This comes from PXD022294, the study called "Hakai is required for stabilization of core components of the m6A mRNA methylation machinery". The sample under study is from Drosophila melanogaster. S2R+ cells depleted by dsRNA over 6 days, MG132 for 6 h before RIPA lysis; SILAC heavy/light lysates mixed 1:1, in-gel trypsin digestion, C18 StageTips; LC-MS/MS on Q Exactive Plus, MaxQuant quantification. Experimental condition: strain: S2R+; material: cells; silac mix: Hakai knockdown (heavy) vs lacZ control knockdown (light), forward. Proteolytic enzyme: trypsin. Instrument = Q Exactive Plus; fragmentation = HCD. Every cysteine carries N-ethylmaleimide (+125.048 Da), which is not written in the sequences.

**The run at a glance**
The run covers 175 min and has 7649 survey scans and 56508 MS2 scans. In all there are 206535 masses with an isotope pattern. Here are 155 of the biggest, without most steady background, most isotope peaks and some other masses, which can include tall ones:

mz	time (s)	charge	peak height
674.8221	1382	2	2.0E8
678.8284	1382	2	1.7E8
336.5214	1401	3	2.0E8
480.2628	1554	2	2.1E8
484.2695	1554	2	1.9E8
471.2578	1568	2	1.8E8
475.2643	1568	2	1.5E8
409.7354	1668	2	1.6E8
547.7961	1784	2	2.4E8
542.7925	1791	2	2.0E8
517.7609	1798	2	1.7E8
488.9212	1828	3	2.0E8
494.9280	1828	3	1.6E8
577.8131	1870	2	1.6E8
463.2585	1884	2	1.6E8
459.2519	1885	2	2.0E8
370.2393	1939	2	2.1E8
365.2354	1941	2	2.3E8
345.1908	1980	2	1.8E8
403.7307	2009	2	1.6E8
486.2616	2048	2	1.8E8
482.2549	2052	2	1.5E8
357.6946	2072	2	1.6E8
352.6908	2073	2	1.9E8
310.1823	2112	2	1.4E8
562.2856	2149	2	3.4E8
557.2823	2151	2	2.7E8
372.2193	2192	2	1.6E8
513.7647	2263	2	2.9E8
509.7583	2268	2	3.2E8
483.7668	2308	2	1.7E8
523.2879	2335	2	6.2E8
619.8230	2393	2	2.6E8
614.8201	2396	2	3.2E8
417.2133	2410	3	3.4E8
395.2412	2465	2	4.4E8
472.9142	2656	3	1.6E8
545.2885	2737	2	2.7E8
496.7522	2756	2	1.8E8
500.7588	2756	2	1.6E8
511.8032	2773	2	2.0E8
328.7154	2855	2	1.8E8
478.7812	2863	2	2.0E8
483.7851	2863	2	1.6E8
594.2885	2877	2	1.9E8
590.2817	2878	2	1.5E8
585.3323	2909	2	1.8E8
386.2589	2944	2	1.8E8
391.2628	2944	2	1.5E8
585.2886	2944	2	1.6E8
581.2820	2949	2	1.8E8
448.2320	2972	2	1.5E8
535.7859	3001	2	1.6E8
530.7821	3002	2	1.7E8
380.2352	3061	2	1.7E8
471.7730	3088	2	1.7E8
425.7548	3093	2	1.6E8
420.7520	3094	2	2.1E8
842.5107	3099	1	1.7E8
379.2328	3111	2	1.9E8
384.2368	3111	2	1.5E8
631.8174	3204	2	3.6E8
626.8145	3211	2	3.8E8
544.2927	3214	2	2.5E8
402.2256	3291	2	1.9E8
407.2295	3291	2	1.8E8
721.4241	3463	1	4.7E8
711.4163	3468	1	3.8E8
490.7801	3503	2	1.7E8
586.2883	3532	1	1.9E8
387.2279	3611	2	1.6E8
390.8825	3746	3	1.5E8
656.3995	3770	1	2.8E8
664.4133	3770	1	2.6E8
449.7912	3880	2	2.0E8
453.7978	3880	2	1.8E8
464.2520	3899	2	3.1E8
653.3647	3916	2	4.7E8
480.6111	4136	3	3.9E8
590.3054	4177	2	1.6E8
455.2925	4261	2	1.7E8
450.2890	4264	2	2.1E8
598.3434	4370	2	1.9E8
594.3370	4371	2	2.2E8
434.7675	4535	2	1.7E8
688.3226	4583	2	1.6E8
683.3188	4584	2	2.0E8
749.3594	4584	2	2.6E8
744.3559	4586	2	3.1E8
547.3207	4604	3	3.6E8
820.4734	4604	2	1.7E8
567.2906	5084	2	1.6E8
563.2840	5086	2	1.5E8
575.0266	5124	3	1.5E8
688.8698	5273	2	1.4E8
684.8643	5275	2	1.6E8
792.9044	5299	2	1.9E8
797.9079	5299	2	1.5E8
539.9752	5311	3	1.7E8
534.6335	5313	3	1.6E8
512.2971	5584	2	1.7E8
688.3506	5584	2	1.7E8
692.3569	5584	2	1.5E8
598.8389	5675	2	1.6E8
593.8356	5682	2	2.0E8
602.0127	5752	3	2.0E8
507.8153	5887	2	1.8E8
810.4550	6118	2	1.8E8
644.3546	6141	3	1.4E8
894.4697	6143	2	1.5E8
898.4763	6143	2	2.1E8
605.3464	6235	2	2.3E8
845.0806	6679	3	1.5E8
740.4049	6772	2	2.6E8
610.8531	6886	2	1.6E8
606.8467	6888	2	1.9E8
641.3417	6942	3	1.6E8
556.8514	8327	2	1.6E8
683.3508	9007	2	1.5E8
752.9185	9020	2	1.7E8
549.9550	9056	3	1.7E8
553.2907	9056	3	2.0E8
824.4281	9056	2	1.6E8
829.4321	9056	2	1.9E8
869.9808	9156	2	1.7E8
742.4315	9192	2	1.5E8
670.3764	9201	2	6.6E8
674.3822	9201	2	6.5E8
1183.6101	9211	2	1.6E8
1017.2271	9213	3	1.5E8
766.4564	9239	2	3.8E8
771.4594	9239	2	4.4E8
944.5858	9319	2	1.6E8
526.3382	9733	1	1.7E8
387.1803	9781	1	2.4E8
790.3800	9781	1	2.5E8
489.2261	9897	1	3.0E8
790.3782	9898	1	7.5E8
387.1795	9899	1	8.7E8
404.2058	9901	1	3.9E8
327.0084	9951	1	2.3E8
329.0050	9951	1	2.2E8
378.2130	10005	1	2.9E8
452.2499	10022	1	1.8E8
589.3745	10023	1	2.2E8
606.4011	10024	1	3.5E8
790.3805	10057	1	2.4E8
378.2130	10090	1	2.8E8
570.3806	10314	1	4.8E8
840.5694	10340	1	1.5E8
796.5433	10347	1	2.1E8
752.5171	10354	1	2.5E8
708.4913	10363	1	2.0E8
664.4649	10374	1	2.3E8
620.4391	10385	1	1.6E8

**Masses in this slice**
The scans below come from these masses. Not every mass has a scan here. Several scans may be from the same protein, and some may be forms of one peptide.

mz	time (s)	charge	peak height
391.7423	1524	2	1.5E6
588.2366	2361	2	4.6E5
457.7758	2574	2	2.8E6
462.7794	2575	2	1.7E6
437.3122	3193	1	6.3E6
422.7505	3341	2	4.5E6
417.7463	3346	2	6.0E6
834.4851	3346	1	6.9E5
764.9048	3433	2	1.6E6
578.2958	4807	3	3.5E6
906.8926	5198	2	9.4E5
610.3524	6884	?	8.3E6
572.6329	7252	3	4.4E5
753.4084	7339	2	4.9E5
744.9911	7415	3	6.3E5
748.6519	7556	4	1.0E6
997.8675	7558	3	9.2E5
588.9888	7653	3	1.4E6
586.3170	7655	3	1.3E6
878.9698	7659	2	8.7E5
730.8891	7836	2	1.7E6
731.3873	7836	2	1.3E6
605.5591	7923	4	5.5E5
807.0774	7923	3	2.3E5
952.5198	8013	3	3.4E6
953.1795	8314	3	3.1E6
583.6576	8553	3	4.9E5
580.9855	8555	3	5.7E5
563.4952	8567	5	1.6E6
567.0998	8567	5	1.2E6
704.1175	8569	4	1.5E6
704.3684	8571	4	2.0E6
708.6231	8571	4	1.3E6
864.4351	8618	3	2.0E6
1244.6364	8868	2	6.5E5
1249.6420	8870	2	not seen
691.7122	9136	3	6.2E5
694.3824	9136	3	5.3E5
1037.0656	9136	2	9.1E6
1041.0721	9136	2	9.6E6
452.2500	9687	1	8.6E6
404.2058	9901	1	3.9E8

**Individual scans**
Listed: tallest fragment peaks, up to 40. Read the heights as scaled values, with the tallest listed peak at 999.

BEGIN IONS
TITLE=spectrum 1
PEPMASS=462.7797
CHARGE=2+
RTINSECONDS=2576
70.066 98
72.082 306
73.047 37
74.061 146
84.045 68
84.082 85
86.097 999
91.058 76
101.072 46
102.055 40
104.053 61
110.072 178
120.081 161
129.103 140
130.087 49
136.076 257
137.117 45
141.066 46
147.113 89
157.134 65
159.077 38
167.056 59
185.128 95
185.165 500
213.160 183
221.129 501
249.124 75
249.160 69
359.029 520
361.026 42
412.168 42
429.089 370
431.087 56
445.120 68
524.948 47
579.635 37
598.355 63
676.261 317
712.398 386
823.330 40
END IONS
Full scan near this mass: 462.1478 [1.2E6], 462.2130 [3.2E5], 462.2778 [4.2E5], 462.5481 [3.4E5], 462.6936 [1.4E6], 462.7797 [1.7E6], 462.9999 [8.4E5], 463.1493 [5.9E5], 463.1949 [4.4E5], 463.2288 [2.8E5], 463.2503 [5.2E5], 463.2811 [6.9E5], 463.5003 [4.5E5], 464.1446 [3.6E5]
ID: VINSNVLR[Label:13C(6)15N(4)] - 40%; alternatively something else - 60%
Source protein: FI19009p1 (NtR-RA, H8F4S1), if the peptide is right
Marked peaks: 86.097 imm. L/I; 185.165 a2; 712.398 y6; 72.082 imm. V; 213.160 b2; 185.128 y1; 598.355 y5

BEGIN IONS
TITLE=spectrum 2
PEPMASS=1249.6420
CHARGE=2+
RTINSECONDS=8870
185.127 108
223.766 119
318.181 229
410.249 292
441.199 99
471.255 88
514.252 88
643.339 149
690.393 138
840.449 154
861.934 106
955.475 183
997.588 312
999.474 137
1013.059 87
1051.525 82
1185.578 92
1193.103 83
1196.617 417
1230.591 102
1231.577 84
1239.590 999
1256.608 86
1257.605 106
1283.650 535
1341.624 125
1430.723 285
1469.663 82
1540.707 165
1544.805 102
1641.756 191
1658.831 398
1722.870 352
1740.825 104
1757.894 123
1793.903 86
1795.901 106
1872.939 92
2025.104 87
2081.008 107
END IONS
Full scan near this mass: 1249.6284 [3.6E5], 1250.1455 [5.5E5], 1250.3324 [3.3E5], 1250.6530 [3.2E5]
ID: IPSTLDNVDLFSPDLEVATSAQR[Label:13C(6)15N(4)] - 90%
Source protein: UV excision repair protein RAD23 (Rad23, Q9XZE0)
Marked peaks: 1283.650 y12; 1196.617 y11; 1658.831 y15; 1430.723 y13; 955.475 b9; 840.449 b8; 643.339 y6; 1757.894 y16; 185.127 y1; 471.255 y4; 514.252 int(PSTLD); 1193.103 y22^2+; 1051.525 b10-17

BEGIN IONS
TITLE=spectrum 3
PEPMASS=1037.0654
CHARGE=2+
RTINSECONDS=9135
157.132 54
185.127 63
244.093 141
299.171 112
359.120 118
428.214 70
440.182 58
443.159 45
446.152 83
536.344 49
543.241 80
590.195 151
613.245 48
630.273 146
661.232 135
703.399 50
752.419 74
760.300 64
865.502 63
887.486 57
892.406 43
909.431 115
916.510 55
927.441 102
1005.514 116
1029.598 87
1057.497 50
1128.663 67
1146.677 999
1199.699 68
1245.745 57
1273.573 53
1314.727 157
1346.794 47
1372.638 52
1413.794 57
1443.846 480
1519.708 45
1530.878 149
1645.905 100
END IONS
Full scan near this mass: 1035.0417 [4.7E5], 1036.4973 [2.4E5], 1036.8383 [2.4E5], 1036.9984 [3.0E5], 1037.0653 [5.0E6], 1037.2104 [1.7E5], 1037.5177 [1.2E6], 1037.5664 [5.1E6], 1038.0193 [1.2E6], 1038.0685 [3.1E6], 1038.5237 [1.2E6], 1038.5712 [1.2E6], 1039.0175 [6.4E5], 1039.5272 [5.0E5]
ID: AINEDSPTVPALLTDYILK - 99%
Source protein: LD08195p (Unc-76, Q9W525)
Marked peaks: 1146.677 y10; 1443.846 y13; 1530.878 y14; 630.273 b6; 244.093 int(NE); 359.120 int(NED); 909.431 b9-18; 299.171 b3; 927.441 b9; 1645.905 y15; 446.152 int(NEDS); 543.241 b5; 752.419 y6; 428.214 b4; 1128.663 y10-18; 185.127 b2; 865.502 y7; 1245.745 y11; 157.132 a2; 536.344 y4; 613.245 b6-17; 1346.794 y12

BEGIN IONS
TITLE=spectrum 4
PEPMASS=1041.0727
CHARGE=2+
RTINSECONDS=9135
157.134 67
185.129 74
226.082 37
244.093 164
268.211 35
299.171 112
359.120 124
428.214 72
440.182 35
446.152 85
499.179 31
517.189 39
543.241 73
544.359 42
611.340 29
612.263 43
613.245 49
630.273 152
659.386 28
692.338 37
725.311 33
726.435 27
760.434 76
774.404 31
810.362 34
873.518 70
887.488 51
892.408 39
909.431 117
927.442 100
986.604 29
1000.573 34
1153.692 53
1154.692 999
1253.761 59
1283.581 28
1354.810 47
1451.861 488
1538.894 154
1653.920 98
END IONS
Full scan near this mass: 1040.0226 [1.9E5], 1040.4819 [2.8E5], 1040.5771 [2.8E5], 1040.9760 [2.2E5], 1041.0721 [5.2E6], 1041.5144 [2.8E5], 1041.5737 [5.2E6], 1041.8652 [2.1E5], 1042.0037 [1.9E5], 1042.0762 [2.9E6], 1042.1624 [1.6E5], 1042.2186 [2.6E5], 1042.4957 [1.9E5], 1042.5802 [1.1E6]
Against scan 3, the neutral mass is about 8.01 Da heavier. Recurring here: scan 3's b2, b3, b4, b5, b6 and b9. Shifted by that mass: scan 3's y4 to 544.359, y6 to 760.434, y7 to 873.518, y10 to 1154.692, y11 to 1253.761.
ID: AINEDSPTVPALLTDYILK[Label:13C(6)15N(2)] - 99%
Source protein: LD08195p (Unc-76, Q9W525)
Marked peaks: 1154.692 y10; 1451.861 y13; 244.093 int(NE); 1538.894 y14; 630.273 b6; 359.120 int(NED); 909.431 b9-18; 299.171 b3; 927.442 b9; 1653.920 y15; 446.152 int(NEDS); 760.434 y6; 185.129 b2; 543.241 b5; 428.214 b4; 873.518 y7; 157.134 a2; 1253.761 y11; 613.245 b6-17; 1354.810 y12; 612.263 b6-18; 544.359 y4; 226.082 int(NE-18); 268.211 y2; 810.362 b8-18; 611.340 int(PALLTD); 986.604 y8; 659.386 y5; 726.435 y13^2+

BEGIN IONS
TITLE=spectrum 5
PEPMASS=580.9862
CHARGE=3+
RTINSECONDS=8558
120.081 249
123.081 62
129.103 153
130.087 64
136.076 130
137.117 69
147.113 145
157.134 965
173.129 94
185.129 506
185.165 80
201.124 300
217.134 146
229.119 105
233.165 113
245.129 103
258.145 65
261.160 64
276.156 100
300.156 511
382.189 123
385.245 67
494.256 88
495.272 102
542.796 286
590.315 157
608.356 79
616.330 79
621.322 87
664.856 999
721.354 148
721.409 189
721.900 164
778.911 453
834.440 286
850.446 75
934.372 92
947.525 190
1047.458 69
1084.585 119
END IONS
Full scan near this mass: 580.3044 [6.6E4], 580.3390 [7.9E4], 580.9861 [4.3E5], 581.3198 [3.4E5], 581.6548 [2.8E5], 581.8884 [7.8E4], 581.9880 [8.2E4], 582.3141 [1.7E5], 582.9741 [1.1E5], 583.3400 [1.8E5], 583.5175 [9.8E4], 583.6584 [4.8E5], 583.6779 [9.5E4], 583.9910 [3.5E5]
ID: ALDIPFHLLMGSAVEK - 99%
Source protein: Deoxyribodipyrimidine photo-lyase (phr, Q24443)
Marked peaks: 664.856 y12^2+; 157.134 a2; 300.156 b3; 185.129 b2; 778.911 y14^2+; 201.124 int(LD-28); 834.440 y8; 542.796 y10^2+; 120.081 imm. F; 947.525 y9; 590.315 y6; 129.103 y1-18; 721.354 y7; 217.134 int(PF-28); 147.113 y1; 382.189 int(PFH); 1084.585 y10; 229.119 int(LD); 245.129 int(PF); 495.272 int(IPFH); 276.156 y2; 608.356 int(PFHLL); 616.330 y11^2+; 258.145 y2-18; 130.087 y1-17

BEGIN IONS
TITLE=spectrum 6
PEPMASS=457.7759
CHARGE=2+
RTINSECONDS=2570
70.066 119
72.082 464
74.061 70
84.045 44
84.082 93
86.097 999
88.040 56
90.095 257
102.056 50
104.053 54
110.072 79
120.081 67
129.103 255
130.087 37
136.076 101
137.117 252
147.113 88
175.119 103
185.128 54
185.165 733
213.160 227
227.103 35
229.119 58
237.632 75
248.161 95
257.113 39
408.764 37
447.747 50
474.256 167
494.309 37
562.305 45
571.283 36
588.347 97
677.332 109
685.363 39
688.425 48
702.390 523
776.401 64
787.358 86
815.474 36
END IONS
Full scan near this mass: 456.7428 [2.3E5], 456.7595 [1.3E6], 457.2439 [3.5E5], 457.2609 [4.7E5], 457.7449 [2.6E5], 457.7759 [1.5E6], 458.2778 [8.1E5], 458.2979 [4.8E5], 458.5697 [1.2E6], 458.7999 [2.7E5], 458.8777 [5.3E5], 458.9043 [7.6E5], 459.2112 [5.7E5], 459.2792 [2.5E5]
ID: VINSNVLR - 65%; alternatively VINVVTNR - 15%; alternatively VINKQGQK - 5%
More than one peptide fits the precursor and some of the fragments.
Source protein: FI19009p1 (NtR-RA, H8F4S1), if the peptide is right
Marked peaks (first sequence): 86.097 imm. L/I; 185.165 a2; 702.390 y6; 72.082 imm. V; 213.160 b2; 175.119 y1; 588.347 y5; 685.363 y6-17; 815.474 y7

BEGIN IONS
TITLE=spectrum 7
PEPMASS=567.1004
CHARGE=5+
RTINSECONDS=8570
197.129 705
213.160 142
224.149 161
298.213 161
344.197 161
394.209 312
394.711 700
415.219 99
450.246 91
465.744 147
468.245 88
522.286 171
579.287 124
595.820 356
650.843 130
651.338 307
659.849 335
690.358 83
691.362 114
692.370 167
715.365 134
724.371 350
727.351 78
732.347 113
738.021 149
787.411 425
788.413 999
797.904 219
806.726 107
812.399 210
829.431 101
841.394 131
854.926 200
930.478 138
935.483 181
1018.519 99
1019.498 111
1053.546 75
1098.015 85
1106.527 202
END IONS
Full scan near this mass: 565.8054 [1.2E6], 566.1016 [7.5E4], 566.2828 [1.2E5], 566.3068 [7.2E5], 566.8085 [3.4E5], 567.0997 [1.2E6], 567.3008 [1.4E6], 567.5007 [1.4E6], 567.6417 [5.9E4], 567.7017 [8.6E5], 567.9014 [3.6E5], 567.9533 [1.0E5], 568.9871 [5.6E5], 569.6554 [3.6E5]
ID: ALLVSK[Label:13C(6)15N(2)]PDYQNFEQFLTHLEHQR[Label:13C(6)15N(4)] - 99%
Source protein: Deoxyribodipyrimidine photo-lyase (phr, Q24443)
Marked peaks: 595.820 y9^2+; 724.371 y11^2+; 659.849 y10^2+; 651.338 y10-17^2+; 797.904 y12^2+; 812.399 y19^3+; 1106.527 y17^2+; 854.926 y13^2+; 522.286 y8^2+; 692.370 y5; 298.213 b3; 224.149 int(SK[Label:13C(6)15N(2)]); 738.021 y17^3+; 465.744 y7^2+; 213.160 int(LV); 930.478 y7; 715.365 y11-18^2+; 650.843 y10-18^2+; 579.287 y4; 829.431 y6; 415.219 y6^2+; 450.246 y3; 1098.015 y17-17^2+

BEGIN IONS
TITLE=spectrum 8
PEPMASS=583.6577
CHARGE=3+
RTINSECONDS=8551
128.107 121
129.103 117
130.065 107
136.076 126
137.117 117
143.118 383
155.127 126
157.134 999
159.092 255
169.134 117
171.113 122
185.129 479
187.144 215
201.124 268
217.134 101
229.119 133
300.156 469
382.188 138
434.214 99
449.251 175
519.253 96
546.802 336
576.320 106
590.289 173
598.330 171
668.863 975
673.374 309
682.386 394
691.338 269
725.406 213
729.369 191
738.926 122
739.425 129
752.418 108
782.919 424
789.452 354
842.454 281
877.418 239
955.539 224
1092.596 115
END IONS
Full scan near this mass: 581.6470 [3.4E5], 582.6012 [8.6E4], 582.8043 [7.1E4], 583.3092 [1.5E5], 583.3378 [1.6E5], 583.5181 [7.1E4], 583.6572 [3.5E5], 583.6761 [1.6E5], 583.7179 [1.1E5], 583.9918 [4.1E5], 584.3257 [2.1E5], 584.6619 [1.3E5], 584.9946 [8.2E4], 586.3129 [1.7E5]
Compared with scan 5, the neutral mass is about 8.01 Da heavier. Recurring here: scan 5's b2 and b3. Shifted by that mass: that scan's y1 to 155.127, y6 to 598.330, y7 to 729.369, y8 to 842.454, y9 to 955.539.
ID: ALDIPFHLLMGSAVEK[Label:13C(6)15N(2)] - 99%
Source protein: Deoxyribodipyrimidine photo-lyase (phr, Q24443)
Marked peaks: 157.134 a2; 668.863 y12^2+; 185.129 b2; 300.156 b3; 782.919 y14^2+; 143.118 int(AV-28); 546.802 y10^2+; 842.454 y8; 201.124 int(LD-28); 955.539 y9; 725.406 y13^2+; 729.369 y7; 598.330 y6; 382.188 int(PFH); 229.119 int(LD); 155.127 y1; 171.113 int(AV); 137.117 y1-18; 1092.596 y10; 576.320 b10^2+

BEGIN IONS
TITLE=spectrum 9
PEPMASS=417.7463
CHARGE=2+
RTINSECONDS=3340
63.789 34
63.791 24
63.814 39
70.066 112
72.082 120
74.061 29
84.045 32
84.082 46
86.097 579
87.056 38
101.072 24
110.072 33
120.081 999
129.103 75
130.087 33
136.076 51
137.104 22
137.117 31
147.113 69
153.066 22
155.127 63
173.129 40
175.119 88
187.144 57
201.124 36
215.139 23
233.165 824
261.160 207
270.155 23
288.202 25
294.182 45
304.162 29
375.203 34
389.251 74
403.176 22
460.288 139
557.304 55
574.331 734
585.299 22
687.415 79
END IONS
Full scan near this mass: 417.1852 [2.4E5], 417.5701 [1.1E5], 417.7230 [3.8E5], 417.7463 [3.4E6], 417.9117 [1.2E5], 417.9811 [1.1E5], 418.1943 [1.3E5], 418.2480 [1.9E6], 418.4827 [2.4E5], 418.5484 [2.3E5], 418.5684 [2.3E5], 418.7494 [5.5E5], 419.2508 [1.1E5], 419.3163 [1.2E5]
ID: FLNATIR - 99%
Source protein: Deoxyribodipyrimidine photo-lyase (phr, Q24443)
Marked peaks: 120.081 imm. F; 233.165 a2; 574.331 y5; 86.097 imm. L/I; 261.160 b2; 460.288 y4; 175.119 y1; 687.415 y6; 389.251 y3; 187.144 int(TI-28); 557.304 y5-17; 87.056 imm. N; 375.203 b3; 74.061 imm. T; 288.202 y2; 215.139 int(TI)

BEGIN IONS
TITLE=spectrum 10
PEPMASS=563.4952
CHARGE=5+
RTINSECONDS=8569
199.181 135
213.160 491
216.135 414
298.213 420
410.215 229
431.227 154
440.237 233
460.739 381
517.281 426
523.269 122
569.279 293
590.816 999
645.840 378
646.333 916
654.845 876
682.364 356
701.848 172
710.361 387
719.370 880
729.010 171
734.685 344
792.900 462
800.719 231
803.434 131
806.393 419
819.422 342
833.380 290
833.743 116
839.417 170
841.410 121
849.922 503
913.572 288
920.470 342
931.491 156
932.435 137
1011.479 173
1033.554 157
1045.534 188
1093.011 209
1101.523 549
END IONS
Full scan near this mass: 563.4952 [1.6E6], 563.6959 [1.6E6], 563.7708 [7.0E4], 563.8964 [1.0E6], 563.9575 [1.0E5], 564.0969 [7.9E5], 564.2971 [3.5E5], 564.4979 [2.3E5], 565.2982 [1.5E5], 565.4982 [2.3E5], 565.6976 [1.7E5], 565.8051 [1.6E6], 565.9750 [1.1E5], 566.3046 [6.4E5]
ID: ALLVSKPDYQNFEQFLTHLEHQR - 99%
Source protein: Deoxyribodipyrimidine photo-lyase (phr, Q24443)
Marked peaks: 590.816 y9^2+; 646.333 y10-17^2+; 719.370 y11^2+; 654.845 y10^2+; 1101.523 y17^2+; 849.922 y13^2+; 213.160 int(LV); 792.900 y12^2+; 517.281 y8^2+; 298.213 b3; 806.393 y19^3+; 216.135 int(SK); 710.361 y11-18^2+; 460.739 y7^2+; 645.840 y10-18^2+; 682.364 y5; 734.685 y17^3+; 819.422 y6; 920.470 y7; 569.279 y4; 440.237 y3; 410.215 y6^2+; 1093.011 y17-17^2+; 839.417 y20^3+; 1033.554 y8; 841.410 y13-17^2+

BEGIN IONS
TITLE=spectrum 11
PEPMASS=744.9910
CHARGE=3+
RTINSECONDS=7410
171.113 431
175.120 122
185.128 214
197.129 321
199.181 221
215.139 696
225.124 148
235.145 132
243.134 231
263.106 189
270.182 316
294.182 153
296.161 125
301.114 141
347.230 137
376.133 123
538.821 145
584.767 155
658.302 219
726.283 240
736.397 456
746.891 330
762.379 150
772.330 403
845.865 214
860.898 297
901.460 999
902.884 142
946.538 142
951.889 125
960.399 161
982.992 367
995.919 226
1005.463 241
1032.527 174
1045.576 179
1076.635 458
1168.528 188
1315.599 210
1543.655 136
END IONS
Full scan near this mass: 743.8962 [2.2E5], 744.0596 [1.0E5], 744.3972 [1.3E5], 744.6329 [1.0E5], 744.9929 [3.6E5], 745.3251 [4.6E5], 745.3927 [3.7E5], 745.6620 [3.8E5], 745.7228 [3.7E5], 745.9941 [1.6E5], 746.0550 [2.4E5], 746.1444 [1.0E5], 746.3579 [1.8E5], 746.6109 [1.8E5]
ID: ELADNFCFYNEHYDSLK - 99%
Source protein: Deoxyribodipyrimidine photo-lyase (phr, Q24443)
Marked peaks: 215.139 a2; 772.330 y11^2+; 1005.463 y8; 243.134 b2; 995.919 y15^2+; 658.302 y10^2+; 845.865 y12^2+; 1315.599 y10; 1168.528 y9; 960.399 y14^2+; 584.767 y9^2+; 762.379 y6; 225.124 b2-18; 902.884 y13^2+; 301.114 int(ADN); 347.230 y3; 1543.655 y11; 296.161 b3-18; 951.889 y14-17^2+

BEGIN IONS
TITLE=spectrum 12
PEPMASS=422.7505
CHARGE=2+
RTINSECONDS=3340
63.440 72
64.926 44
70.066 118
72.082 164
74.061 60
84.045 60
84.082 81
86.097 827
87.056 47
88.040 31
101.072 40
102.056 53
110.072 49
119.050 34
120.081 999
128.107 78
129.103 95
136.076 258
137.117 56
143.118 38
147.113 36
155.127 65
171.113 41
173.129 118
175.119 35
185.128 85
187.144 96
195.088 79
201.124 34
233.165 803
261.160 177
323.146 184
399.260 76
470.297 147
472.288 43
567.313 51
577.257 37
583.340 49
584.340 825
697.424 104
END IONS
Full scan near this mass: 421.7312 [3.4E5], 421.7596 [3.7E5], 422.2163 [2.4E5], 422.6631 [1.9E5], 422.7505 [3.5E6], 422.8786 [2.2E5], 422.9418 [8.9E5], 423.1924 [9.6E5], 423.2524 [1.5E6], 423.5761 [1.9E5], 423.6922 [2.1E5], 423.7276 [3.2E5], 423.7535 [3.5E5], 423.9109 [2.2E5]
Relative to scan 9, this peptide measures about 10.01 Da heavier. The peaks in common include that scan's b2. Shifted by that mass: scan 9's y1 to 185.128, y3 to 399.260, y4 to 470.297, y5 to 584.340, y6 to 697.424.
ID: FLNATIR[Label:13C(6)15N(4)] - 99%
Source protein: Deoxyribodipyrimidine photo-lyase (phr, Q24443)
Marked peaks: 120.081 imm. F; 86.097 imm. L/I; 584.340 y5; 233.165 a2; 261.160 b2; 470.297 y4; 697.424 y6; 185.128 y1; 399.260 y3; 74.061 imm. T; 567.313 y5-17; 87.056 imm. N

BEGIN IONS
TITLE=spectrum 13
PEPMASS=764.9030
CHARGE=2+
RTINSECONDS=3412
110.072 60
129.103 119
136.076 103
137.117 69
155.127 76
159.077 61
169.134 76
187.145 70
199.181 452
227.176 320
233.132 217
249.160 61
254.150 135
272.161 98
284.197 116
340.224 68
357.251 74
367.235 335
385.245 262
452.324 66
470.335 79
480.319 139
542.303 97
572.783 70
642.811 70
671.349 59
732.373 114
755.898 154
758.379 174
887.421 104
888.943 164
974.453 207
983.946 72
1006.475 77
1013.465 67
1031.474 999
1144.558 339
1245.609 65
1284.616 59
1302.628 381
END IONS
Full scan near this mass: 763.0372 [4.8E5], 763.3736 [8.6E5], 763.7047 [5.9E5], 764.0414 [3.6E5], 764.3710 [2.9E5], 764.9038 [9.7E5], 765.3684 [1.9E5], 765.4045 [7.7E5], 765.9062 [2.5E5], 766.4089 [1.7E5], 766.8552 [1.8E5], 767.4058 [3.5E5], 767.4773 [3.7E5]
ID: LLGTIGSESETNTAK[Label:13C(6)15N(2)] - 99%
Source protein: Protein slender lobes (sle, Q8INM3)
Marked peaks: 1031.474 y10; 199.181 a2; 1302.628 y13; 1144.558 y11; 367.235 b4-18; 227.176 b2; 385.245 b4; 974.453 y9; 758.379 y7; 755.898 parent-18^2+; 480.319 b5-18; 254.150 int(LGT-18); 284.197 b3; 887.421 y8; 272.161 int(LGT); 542.303 y5; 155.127 y1; 357.251 a4; 572.783 y11^2+; 642.811 y13-18^2+; 137.117 y1-18; 1013.465 y10-18; 1245.609 y12; 159.077 int(GT); 1284.616 y13-18; 671.349 y6

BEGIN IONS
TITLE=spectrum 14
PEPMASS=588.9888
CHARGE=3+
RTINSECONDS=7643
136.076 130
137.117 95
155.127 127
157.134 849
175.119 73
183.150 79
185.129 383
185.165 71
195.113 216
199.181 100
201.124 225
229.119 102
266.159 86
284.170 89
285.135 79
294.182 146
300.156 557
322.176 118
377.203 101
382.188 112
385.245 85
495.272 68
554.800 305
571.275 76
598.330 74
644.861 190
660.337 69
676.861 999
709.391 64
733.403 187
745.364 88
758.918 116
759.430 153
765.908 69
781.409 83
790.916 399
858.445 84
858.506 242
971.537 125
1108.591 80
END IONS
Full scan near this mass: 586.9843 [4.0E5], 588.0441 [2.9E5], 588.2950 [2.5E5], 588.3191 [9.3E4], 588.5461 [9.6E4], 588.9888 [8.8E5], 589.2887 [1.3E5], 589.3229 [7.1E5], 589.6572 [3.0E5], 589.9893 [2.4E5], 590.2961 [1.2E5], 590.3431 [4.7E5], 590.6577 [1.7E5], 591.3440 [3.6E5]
Relative to scan 8, this peptide measures about 15.99 Da heavier. Recurring here: scan 8's b2, b3, y1 and y6. Shifted by that mass, divided by the ion's charge: that scan's y7 to 745.364, y8 to 858.445, y9 to 971.537, y10 to 1108.591, y10^2+ to 554.800.
ID: ALDIPFHLLM[Oxidation]GSAVEK[Label:13C(6)15N(2)] - 99%
Source protein: Deoxyribodipyrimidine photo-lyase (phr, Q24443)
Marked peaks: 676.861 y12^2+; 157.134 a2; 300.156 b3; 790.916 y14^2+; 185.129 b2; 554.800 y10^2+; 201.124 int(LD-28); 644.861 y12-64^2+; 733.403 y13^2+; 155.127 y1; 971.537 y9; 758.918 y14-64^2+; 382.188 int(PFH); 229.119 int(LD); 137.117 y1-18; 284.170 y2; 745.364 y7; 266.159 y2-18; 858.445 y8; 1108.591 y10; 285.135 int(FH); 598.330 y6; 495.272 int(IPFH)

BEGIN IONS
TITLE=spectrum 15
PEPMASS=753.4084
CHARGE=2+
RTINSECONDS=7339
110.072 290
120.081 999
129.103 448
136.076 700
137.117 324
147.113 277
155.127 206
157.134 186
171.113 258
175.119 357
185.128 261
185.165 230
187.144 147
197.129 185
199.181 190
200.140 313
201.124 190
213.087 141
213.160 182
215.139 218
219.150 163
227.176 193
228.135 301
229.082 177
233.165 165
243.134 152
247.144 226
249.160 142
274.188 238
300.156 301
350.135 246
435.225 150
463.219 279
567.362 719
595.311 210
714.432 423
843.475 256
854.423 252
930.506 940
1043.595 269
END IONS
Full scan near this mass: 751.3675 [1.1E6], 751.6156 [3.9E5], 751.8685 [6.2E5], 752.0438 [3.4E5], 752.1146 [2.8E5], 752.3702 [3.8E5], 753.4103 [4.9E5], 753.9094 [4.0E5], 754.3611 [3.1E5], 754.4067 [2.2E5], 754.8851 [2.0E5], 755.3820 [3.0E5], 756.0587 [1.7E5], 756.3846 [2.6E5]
ID: LGEYLSEFPPVVR - 99%
Source protein: Deoxyribodipyrimidine photo-lyase (phr, Q24443)
Marked peaks: 120.081 imm. F; 930.506 y8; 567.362 y5; 136.076 imm. Y; 714.432 y6; 175.119 y1; 300.156 b3; 463.219 b4; 1043.595 y9; 171.113 b2; 843.475 y7; 350.135 int(GEY); 274.188 y2; 201.124 int(LS); 197.129 int(PV); 435.225 a4

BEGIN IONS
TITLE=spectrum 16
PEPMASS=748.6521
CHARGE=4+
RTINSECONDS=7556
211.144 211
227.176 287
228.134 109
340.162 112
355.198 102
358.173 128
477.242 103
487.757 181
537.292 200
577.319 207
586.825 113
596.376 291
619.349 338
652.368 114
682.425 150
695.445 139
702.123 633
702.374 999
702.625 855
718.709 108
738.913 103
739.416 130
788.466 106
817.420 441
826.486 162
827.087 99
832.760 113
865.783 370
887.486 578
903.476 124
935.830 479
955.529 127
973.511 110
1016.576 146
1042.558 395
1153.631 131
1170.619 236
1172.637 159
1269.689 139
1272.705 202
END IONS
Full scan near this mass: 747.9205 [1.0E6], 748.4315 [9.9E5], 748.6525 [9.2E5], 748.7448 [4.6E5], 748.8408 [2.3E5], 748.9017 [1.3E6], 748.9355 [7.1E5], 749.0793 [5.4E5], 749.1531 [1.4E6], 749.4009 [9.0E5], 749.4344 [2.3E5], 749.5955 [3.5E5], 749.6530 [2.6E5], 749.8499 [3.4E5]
ID: SVPLVQVDAHNVVPLWVASDKQEYAAR - 90%
Source protein: Deoxyribodipyrimidine photo-lyase (phr, Q24443)
Marked peaks: 702.374 y25^4+ isotope; 702.625 y25^4+ 2nd isotope; 702.123 y25^4+; 935.830 y25^3+; 817.420 y14^2+; 865.783 y23^3+; 903.476 y24^3+; 832.760 y22^3+; 973.511 y17^2+; 718.709 y19^3+

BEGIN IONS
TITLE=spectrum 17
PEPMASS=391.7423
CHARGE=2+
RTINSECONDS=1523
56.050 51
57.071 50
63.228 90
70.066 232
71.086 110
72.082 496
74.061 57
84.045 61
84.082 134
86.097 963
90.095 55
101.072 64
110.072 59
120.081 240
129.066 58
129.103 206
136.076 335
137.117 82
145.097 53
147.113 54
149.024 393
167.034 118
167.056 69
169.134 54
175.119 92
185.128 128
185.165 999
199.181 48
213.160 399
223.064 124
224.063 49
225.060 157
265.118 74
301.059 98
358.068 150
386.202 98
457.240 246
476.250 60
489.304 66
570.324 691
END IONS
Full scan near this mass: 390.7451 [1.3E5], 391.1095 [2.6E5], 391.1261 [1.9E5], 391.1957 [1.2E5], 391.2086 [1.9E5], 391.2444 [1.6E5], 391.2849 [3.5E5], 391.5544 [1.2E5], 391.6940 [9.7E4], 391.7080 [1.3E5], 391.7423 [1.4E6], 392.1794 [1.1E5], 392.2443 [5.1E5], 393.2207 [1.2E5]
ID: unidentified

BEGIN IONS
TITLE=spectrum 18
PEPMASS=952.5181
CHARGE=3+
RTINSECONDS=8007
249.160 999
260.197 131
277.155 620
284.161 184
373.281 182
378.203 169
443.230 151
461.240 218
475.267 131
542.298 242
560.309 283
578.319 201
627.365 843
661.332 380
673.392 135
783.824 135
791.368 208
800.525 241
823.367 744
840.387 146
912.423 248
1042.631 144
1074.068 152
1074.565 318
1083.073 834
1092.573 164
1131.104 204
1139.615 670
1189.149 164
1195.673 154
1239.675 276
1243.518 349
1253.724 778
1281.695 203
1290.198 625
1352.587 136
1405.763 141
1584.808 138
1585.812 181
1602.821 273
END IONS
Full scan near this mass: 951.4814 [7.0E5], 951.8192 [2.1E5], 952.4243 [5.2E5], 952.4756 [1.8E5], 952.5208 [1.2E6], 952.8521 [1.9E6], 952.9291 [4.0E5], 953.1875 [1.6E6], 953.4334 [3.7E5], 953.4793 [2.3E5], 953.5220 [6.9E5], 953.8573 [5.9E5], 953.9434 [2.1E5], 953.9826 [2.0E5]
ID: YLTTVIPYHLENGTPNNQSLQVLIK - 90%
Source protein: LD08195p (Unc-76, Q9W525)
Marked peaks: 249.160 a2; 627.365 y11^2+; 1083.073 y19^2+; 1253.724 y11; 1139.615 y20^2+; 1290.198 y23^2+; 277.155 b2; 1074.565 y19-17^2+; 560.309 b5-18; 1239.675 y22^2+; 1602.821 b14; 800.525 y7; 461.240 b4-18; 1131.104 y20-17^2+; 1281.695 y23-17^2+; 578.319 b5; 373.281 y3; 1585.812 b14-18 isotope; 378.203 b3; 1189.149 y21^2+; 1074.068 y19-18^2+; 1042.631 y9; 1584.808 b14-18; 673.392 b6-18; 260.197 y2

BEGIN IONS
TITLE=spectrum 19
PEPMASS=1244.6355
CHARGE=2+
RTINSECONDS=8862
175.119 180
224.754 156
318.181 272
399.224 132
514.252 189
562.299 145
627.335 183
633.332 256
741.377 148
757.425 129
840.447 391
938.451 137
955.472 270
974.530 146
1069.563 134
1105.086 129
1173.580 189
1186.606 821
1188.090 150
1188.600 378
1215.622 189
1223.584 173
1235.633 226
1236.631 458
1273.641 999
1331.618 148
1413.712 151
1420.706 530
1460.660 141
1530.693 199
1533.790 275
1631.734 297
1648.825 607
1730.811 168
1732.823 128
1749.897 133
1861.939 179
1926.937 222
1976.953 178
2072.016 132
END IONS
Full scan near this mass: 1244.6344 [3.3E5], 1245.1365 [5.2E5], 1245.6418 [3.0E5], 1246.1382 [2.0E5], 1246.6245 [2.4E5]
Against scan 2, this peptide measures about 10.01 Da lighter. The peaks in common include scan 2's b8 and b9. Shifted by that mass: that scan's y1 to 175.119, y6 to 633.332, y11 to 1186.606, y12 to 1273.641, y13 to 1420.706.
ID: IPSTLDNVDLFSPDLEVATSAQR - 99%
Source protein: UV excision repair protein RAD23 (Rad23, Q9XZE0)
Marked peaks: 1273.641 y12; 1186.606 y11; 1648.825 y15; 1420.706 y13; 840.447 b8; 1188.600 y22^2+ isotope; 1533.790 y14; 955.472 b9; 633.332 y6; 1235.633 parent-18^2+; 514.252 int(PSTLD); 1215.622 b11; 627.335 b6; 175.119 y1; 1861.939 y17; 1976.953 y18; 1188.090 y22^2+; 741.377 b7; 974.530 y9; 562.299 y5; 938.451 b9-17; 399.224 b4; 2072.016 y19-18

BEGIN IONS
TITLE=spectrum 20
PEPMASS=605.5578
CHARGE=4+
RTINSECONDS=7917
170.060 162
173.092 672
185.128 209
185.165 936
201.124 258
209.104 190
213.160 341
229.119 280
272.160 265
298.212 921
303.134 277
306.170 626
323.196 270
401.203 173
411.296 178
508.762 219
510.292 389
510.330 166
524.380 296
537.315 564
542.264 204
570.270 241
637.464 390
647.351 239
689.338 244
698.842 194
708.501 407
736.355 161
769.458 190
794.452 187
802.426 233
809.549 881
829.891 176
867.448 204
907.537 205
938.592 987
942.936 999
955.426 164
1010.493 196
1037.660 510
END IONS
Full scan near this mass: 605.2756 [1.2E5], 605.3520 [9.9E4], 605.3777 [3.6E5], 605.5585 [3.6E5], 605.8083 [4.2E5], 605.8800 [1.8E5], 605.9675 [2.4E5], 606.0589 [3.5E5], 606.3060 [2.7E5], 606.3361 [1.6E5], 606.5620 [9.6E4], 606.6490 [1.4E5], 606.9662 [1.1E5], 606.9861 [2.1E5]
ID: LVWK[Label:13C(6)15N(2)]PEDFGSLESFEHPDLR[Label:13C(6)15N(4)] - 99%
Source protein: FI19009p1 (NtR-RA, H8F4S1)
Marked peaks: 942.936 y16^2+; 185.165 a2; 298.212 y2; 510.292 y4; 213.160 b2; 570.270 y9^2+; 647.351 y5; 185.128 y1; 1010.493 y8; 698.842 y12^2+; 829.891 y14^2+; 736.355 y18^3+

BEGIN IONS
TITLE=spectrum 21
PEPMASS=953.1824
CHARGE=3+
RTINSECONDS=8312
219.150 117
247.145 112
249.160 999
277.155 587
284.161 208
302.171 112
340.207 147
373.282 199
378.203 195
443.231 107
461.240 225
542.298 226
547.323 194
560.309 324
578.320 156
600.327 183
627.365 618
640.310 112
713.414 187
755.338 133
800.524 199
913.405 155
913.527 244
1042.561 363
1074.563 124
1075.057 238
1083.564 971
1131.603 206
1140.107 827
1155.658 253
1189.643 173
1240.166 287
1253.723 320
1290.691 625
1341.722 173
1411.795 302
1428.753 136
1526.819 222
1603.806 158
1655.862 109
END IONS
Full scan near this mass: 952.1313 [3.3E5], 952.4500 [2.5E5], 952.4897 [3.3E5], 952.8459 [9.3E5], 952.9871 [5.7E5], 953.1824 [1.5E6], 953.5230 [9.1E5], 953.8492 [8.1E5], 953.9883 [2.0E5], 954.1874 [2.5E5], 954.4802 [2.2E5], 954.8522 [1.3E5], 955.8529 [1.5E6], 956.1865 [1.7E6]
ID: YLTTVIPYHLEN[Deamidated]GTPNNQSLQVLIK with an M+1 precursor - 90%
Source protein: LD08195p (Unc-76, Q9W525)
Marked peaks: 249.160 a2; 1083.564 y19^2+; 1140.107 y20^2+; 1290.691 y23^2+; 627.365 y11^2+; 277.155 b2; 560.309 b5-18; 1253.723 y11; 1411.795 y13; 1240.166 y22^2+; 1075.057 y19-17^2+; 461.240 b4-18; 1526.819 y14; 284.161 int(TTV-18); 1131.603 y20-17^2+; 373.282 y3; 800.524 y7; 378.203 b3; 1189.643 y21^2+; 1603.806 b14; 578.320 b5; 755.338 int(PYHLEN[Deamidated]); 1074.563 y19-18^2+; 640.310 int(PYHLE); 302.171 int(TTV); 1655.862 y15

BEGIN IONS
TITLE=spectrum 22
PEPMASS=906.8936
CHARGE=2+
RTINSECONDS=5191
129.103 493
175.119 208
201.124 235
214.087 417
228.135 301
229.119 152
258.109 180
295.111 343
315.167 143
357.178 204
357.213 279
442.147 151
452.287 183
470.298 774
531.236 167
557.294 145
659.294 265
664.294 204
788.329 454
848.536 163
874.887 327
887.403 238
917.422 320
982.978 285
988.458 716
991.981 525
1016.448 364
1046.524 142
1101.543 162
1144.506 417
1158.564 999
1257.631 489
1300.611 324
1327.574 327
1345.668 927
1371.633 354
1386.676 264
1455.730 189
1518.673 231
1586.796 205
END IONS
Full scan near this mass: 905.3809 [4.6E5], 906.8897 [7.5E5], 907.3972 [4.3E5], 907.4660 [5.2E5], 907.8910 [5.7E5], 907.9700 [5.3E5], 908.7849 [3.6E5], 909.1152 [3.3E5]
ID: FM[Oxidation]M[Oxidation]GGLQEVEQQCR - 99%
Source protein: Deoxyribodipyrimidine photo-lyase (phr, Q24443)
Marked peaks: 788.329 y5; 1144.506 y8; 1016.448 y7; 1371.633 y11; 295.111 b2; 874.887 parent-64^2+; 228.135 int(GGL); 659.294 y4; 887.403 y6; 1518.673 y12; 175.119 y1; 357.178 int(QEV); 531.236 y3; 442.147 b3

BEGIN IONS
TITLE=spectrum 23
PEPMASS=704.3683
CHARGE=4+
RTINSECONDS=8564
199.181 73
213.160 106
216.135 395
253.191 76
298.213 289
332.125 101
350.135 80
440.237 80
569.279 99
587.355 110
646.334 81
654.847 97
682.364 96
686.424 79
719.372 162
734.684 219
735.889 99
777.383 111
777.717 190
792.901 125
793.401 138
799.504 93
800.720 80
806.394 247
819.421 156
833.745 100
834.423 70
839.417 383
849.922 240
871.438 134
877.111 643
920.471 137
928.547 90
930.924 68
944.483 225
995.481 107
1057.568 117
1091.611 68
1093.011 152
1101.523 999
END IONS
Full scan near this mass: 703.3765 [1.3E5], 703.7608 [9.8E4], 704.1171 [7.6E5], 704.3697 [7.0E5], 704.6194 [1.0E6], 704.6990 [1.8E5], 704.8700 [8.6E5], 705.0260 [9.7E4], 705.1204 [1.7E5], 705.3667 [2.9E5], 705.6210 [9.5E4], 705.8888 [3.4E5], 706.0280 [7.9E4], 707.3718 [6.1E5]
ID: ALLVSKPDYQNFEQFLTHLEHQR with an M+1 precursor - 99%
Source protein: Deoxyribodipyrimidine photo-lyase (phr, Q24443)
Marked peaks: 1101.523 y17^2+; 877.111 y21^3+; 216.135 int(SK); 839.417 y20^3+; 298.213 b3; 806.394 y19^3+; 849.922 y13^2+; 734.684 y17^3+; 777.717 y18^3+ isotope; 719.372 y11^2+; 819.421 y6; 1093.011 y17-17^2+; 793.401 y12^2+ isotope; 920.471 y7; 792.901 y12^2+; 777.383 y18^3+; 995.481 y15^2+; 213.160 int(LV); 569.279 y4; 654.847 y10^2+; 682.364 y5; 646.334 y10-17^2+; 440.237 y3

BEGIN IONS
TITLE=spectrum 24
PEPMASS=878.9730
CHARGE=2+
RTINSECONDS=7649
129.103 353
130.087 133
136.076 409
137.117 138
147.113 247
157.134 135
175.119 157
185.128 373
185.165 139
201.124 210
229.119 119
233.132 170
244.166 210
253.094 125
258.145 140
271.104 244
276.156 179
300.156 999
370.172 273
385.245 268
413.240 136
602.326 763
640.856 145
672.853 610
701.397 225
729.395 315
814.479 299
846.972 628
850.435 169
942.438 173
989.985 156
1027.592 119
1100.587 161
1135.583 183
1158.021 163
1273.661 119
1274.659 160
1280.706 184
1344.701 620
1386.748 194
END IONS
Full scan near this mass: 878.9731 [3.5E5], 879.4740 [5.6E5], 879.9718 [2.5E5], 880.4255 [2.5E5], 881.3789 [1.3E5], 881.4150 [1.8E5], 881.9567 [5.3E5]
Against scan 14, this peptide measures about 8.01 Da lighter. Recurring here: scan 14's b2 and b3. Shifted by that mass, divided by the ion's charge: that scan's y1 to 147.113, y2 to 276.156, y8 to 850.435, y10 to 1100.587, y12^2+ to 672.853.
ID: ALDIPFHLLM[Oxidation]GSAVEK - 90%
Source protein: Deoxyribodipyrimidine photo-lyase (phr, Q24443)
Marked peaks: 300.156 b3; 846.972 parent-64^2+; 1344.701 y12; 672.853 y12^2+; 185.128 b2; 129.103 y1-18; 729.395 y13^2+; 385.245 a4; 147.113 y1; 1280.706 y12-64; 276.156 y2; 850.435 y8; 1100.587 y10; 640.856 y12-64^2+; 258.145 y2-18; 413.240 b4; 157.134 a2; 130.087 y1-17

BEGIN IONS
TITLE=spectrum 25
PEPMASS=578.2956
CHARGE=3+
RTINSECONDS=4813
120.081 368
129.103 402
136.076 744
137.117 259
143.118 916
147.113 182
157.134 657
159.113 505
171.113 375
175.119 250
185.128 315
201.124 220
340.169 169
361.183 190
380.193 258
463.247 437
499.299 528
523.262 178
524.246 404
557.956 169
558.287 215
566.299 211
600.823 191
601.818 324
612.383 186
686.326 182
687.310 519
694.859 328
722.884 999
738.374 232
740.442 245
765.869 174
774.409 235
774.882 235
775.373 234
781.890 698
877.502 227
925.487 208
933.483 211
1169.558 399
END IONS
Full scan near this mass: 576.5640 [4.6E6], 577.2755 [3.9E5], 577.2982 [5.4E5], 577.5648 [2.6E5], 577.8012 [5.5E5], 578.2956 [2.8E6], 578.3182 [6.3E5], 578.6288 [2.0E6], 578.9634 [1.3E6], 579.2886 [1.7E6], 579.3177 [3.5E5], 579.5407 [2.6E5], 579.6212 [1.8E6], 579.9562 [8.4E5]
ID: GLSSWAYQTLDAHRK - 90%
Source protein: Deoxyribodipyrimidine photo-lyase (phr, Q24443)
Marked peaks: 143.118 a2; 136.076 imm. Y; 781.890 y13^2+; 129.103 y1-18; 171.113 b2; 694.859 y11^2+; 601.818 y10^2+; 738.374 y12^2+; 566.299 y9^2+; 147.113 y1
Likely co-fragmented peptide: GSM[Oxidation]PFHWHQLPNLR, 3+, precursor 579.29. Ions: 175.119 y1; 499.299 y4; 612.383 y5; 740.442 y6; 877.502 y7

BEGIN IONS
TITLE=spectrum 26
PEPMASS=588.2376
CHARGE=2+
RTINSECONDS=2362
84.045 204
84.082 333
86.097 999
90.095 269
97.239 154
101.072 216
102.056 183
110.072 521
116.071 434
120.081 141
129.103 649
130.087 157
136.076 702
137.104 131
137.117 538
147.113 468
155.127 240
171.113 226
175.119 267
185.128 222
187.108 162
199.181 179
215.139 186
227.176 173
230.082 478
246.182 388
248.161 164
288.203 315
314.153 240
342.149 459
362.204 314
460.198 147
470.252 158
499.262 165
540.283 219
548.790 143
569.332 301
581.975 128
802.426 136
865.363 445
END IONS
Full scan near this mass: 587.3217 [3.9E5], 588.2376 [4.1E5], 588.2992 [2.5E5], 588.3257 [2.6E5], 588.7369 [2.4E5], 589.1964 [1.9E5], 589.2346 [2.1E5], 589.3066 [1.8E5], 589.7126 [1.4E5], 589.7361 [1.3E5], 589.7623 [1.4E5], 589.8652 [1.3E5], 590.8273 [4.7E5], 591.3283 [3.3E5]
ID: YM[Oxidation]NYQGCR - 40%; alternatively something else - 60%
Source protein: Deoxyribodipyrimidine photo-lyase (phr, Q24443), if the peptide is right
Marked peaks: 136.076 imm. Y; 865.363 y6; 175.119 y1; 101.072 imm. Q; 84.045 imm. Q-17; 460.198 y3

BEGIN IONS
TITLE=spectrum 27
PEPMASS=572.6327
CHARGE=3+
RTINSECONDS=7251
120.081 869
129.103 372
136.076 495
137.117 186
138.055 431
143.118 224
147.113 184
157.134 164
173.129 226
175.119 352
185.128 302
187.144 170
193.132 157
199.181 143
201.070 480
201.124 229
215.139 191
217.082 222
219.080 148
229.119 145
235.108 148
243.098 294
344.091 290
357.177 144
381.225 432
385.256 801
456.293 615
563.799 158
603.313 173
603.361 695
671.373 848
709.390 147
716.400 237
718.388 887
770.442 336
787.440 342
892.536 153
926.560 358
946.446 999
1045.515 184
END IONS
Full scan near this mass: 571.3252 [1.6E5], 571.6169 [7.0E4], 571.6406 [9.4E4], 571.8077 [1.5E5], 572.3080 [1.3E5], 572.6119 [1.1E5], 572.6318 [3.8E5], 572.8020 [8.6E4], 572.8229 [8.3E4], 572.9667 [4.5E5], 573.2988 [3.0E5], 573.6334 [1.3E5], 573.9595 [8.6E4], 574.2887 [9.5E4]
ID: SKDIGAVVCDFAPLR - 98%
Source protein: Deoxyribodipyrimidine photo-lyase (phr, Q24443)
Marked peaks: 946.446 y7; 718.388 y6; 120.081 imm. F; 671.373 b7; 385.256 y3; 603.361 y5; 456.293 y4; 175.119 y1; 770.442 b8; 344.091 int(CD); 201.124 int(DI-28); 1045.515 y8; 193.132 y3^2+; 229.119 int(DI); 357.177 int(DIGA)

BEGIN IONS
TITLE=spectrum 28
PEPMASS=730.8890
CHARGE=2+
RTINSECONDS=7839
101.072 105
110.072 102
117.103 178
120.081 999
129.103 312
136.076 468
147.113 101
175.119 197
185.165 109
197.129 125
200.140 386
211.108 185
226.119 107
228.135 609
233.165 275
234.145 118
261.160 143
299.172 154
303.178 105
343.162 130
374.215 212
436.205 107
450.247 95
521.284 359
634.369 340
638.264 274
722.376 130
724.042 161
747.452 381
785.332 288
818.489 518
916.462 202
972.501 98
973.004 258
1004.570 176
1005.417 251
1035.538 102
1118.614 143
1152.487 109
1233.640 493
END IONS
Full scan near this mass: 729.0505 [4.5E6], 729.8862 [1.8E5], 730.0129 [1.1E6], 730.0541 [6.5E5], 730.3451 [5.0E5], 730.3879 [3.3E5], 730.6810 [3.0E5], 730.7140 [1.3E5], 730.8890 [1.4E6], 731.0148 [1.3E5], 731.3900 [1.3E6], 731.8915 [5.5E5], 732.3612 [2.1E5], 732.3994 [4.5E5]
ID: VQDNWALLFAQR - 99%
Source protein: Deoxyribodipyrimidine photo-lyase (phr, Q24443)
Marked peaks: 120.081 imm. F; 228.135 b2; 818.489 y7; 1233.640 y10; 200.140 a2; 747.452 y6; 521.284 y4; 634.369 y5; 374.215 y3; 175.119 y1; 211.108 b2-17; 1004.570 y8; 1118.614 y9; 343.162 b3; 722.376 parent-17^2+; 101.072 imm. Q; 303.178 y2
Likely co-fragmented peptide: FLDTKDTTLFGYFSDSDSK, 3+, precursor 729.68. Ions: 147.113 y1; 234.145 y2; 261.160 b2; 436.205 y4; 638.264 y6; 785.332 y7; 1005.417 y9; 1035.538 b9; 1152.487 y10

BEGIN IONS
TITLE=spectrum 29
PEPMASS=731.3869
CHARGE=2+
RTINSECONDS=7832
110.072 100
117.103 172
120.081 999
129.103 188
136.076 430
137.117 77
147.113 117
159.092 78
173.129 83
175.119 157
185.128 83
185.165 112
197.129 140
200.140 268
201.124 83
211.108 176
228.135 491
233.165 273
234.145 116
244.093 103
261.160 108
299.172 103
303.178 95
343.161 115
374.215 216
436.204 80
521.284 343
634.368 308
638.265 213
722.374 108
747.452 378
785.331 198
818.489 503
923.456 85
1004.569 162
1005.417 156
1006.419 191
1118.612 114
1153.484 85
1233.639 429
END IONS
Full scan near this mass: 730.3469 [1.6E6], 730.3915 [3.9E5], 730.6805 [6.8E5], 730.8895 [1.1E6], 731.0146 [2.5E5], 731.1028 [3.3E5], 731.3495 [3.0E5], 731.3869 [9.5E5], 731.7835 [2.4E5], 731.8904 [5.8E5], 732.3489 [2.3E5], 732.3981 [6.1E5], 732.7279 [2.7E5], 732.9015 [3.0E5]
ID: VQDNWALLFAQR with an M+1 precursor - 99%
Source protein: Deoxyribodipyrimidine photo-lyase (phr, Q24443)
Marked peaks: 120.081 imm. F; 818.489 y7; 228.135 b2; 1233.639 y10; 747.452 y6; 521.284 y4; 634.368 y5; 233.165 int(LF-28); 200.140 a2; 374.215 y3; 211.108 b2-17; 1004.569 y8; 175.119 y1; 343.161 b3; 1118.612 y9; 722.374 parent-17^2+; 261.160 int(LF); 244.093 int(QD); 303.178 y2; 923.456 b8-17; 185.128 int(AL); 159.092 imm. W

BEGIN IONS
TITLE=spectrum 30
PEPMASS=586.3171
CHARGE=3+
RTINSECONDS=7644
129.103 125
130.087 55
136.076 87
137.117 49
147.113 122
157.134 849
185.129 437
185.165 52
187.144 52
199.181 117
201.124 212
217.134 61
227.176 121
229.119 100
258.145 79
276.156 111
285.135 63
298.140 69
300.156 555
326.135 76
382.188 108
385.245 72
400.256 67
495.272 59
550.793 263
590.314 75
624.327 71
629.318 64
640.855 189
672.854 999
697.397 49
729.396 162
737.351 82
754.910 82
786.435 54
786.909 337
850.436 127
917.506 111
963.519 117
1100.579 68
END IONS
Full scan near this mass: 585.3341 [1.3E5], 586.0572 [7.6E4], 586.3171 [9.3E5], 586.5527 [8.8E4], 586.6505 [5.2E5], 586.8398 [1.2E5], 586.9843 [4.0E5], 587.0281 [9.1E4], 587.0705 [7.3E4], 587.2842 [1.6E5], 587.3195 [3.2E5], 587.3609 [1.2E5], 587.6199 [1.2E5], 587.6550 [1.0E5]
Same neutral mass as scan 24, in a different charge state and at about the same time. The peaks in common include scan 24's b2, b3, y1, y2, y8, y10, y12^2+ and y13^2+.
ID: ALDIPFHLLM[Oxidation]GSAVEK - 99%
Source protein: Deoxyribodipyrimidine photo-lyase (phr, Q24443)
Marked peaks: 672.854 y12^2+; 157.134 a2; 300.156 b3; 185.129 b2; 786.909 y14^2+; 550.793 y10^2+; 201.124 int(LD-28); 640.855 y12-64^2+; 729.396 y13^2+; 850.436 y8; 129.103 y1-18; 147.113 y1; 227.176 int(LL); 199.181 int(LL-28); 963.519 y9; 276.156 y2; 382.188 int(PFH); 229.119 int(LD); 754.910 y14-64^2+; 737.351 y7; 258.145 y2-18; 590.314 y6; 624.327 y11^2+; 1100.579 y10; 285.135 int(FH); 495.272 int(IPFH); 130.087 y1-17; 786.435 y8-64; 697.397 y13-64^2+

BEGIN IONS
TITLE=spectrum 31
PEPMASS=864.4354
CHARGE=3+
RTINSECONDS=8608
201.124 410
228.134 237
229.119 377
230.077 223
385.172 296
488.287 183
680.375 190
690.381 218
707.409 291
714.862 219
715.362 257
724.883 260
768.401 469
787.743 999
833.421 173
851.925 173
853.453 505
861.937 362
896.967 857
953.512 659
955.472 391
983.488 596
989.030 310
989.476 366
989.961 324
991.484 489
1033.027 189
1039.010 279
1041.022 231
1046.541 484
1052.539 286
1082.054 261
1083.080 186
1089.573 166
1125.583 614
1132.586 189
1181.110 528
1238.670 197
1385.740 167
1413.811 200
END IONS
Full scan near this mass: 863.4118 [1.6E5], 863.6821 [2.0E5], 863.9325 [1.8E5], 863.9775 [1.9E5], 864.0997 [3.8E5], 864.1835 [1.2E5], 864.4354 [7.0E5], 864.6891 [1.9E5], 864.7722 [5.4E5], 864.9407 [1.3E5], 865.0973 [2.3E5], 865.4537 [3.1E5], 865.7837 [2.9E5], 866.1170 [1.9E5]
ID: NDPTADALSGLSPWLHFGHISAQR with an M+1 precursor - 90%
Source protein: Deoxyribodipyrimidine photo-lyase (phr, Q24443)
Marked peaks: 787.743 y22^3+; 896.967 y16^2+; 953.512 y17^2+; 1181.110 y22^2+; 853.453 y15^2+; 1046.541 y19^2+; 989.030 y18^2+; 385.172 int(DPTA); 1052.539 y9; 1082.054 y20^2+; 724.883 y12^2+; 230.077 b2; 1132.586 y21^2+

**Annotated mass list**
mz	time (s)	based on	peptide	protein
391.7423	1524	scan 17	unknown	-
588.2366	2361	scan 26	YM[Oxidation]NYQGCR (only a guess)	phr, if the peptide is right
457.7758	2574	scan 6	VINSNVLR (uncertain)	NtR-RA, if the peptide is right
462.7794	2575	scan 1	VINSNVLR[Label:13C(6)15N(4)] (only a guess)	NtR-RA, if the peptide is right
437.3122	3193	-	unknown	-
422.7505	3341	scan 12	FLNATIR[Label:13C(6)15N(4)]	phr
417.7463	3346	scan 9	FLNATIR	phr
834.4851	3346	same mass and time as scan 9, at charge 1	FLNATIR	phr
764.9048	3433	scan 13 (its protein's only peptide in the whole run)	LLGTIGSESETNTAK[Label:13C(6)15N(2)]	sle (rests on one peptide)
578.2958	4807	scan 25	GLSSWAYQTLDAHRK	phr
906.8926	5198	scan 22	FM[Oxidation]M[Oxidation]GGLQEVEQQCR	phr
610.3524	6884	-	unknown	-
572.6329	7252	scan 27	SKDIGAVVCDFAPLR	phr
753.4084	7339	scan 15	LGEYLSEFPPVVR	phr
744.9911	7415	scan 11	ELADNFCFYNEHYDSLK	phr
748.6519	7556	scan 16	SVPLVQVDAHNVVPLWVASDKQEYAAR	phr
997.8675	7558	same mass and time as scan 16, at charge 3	SVPLVQVDAHNVVPLWVASDKQEYAAR	phr
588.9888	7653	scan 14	ALDIPFHLLM[Oxidation]GSAVEK[Label:13C(6)15N(2)]	phr
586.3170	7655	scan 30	ALDIPFHLLM[Oxidation]GSAVEK	phr
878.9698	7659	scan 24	ALDIPFHLLM[Oxidation]GSAVEK	phr
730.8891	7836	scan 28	VQDNWALLFAQR	phr
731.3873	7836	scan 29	VQDNWALLFAQR with an M+1 precursor	phr
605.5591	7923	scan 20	LVWK[Label:13C(6)15N(2)]PEDFGSLESFEHPDLR[Label:13C(6)15N(4)]	NtR-RA
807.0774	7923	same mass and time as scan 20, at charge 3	LVWK[Label:13C(6)15N(2)]PEDFGSLESFEHPDLR[Label:13C(6)15N(4)]	NtR-RA
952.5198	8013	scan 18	YLTTVIPYHLENGTPNNQSLQVLIK	Unc-76
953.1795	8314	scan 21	YLTTVIPYHLEN[Deamidated]GTPNNQSLQVLIK with an M+1 precursor	Unc-76
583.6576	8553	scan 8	ALDIPFHLLMGSAVEK[Label:13C(6)15N(2)]	phr
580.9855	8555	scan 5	ALDIPFHLLMGSAVEK	phr
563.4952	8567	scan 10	ALLVSKPDYQNFEQFLTHLEHQR	phr
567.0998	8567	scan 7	ALLVSK[Label:13C(6)15N(2)]PDYQNFEQFLTHLEHQR[Label:13C(6)15N(4)]	phr
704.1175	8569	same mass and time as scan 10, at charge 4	ALLVSKPDYQNFEQFLTHLEHQR	phr
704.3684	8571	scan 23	ALLVSKPDYQNFEQFLTHLEHQR with an M+1 precursor	phr
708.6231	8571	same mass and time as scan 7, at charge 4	ALLVSK[Label:13C(6)15N(2)]PDYQNFEQFLTHLEHQR[Label:13C(6)15N(4)]	phr
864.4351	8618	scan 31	NDPTADALSGLSPWLHFGHISAQR with an M+1 precursor	phr
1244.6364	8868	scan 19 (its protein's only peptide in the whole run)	IPSTLDNVDLFSPDLEVATSAQR	Rad23 (rests on one peptide)
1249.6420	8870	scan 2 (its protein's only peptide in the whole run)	IPSTLDNVDLFSPDLEVATSAQR[Label:13C(6)15N(4)]	Rad23 (rests on one peptide)
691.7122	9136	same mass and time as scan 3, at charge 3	AINEDSPTVPALLTDYILK	Unc-76
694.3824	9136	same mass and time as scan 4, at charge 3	AINEDSPTVPALLTDYILK[Label:13C(6)15N(2)]	Unc-76
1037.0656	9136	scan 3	AINEDSPTVPALLTDYILK	Unc-76
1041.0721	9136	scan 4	AINEDSPTVPALLTDYILK[Label:13C(6)15N(2)]	Unc-76
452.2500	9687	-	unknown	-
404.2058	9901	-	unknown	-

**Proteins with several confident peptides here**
- Scans 3, 4, 18 and 21: 2 peptides of LD08195p (Unc-76, Q9W525). These scans cover residues 423-447 and 451-469 of its 474 residues.
- Scans 5, 7, 8, 9, 10, 11, 12, 14, 15, 16, 22, 23, 24, 25, 27, 28, 29, 30 and 31: 11 peptides of Deoxyribodipyrimidine photo-lyase (phr, Q24443). These scans cover residues 146-168, 212-223, 242-248, 252-281, 288-302, 318-344, 354-366, 427-450 and 478-509 of its 640 residues. Scan 26 may belong here too.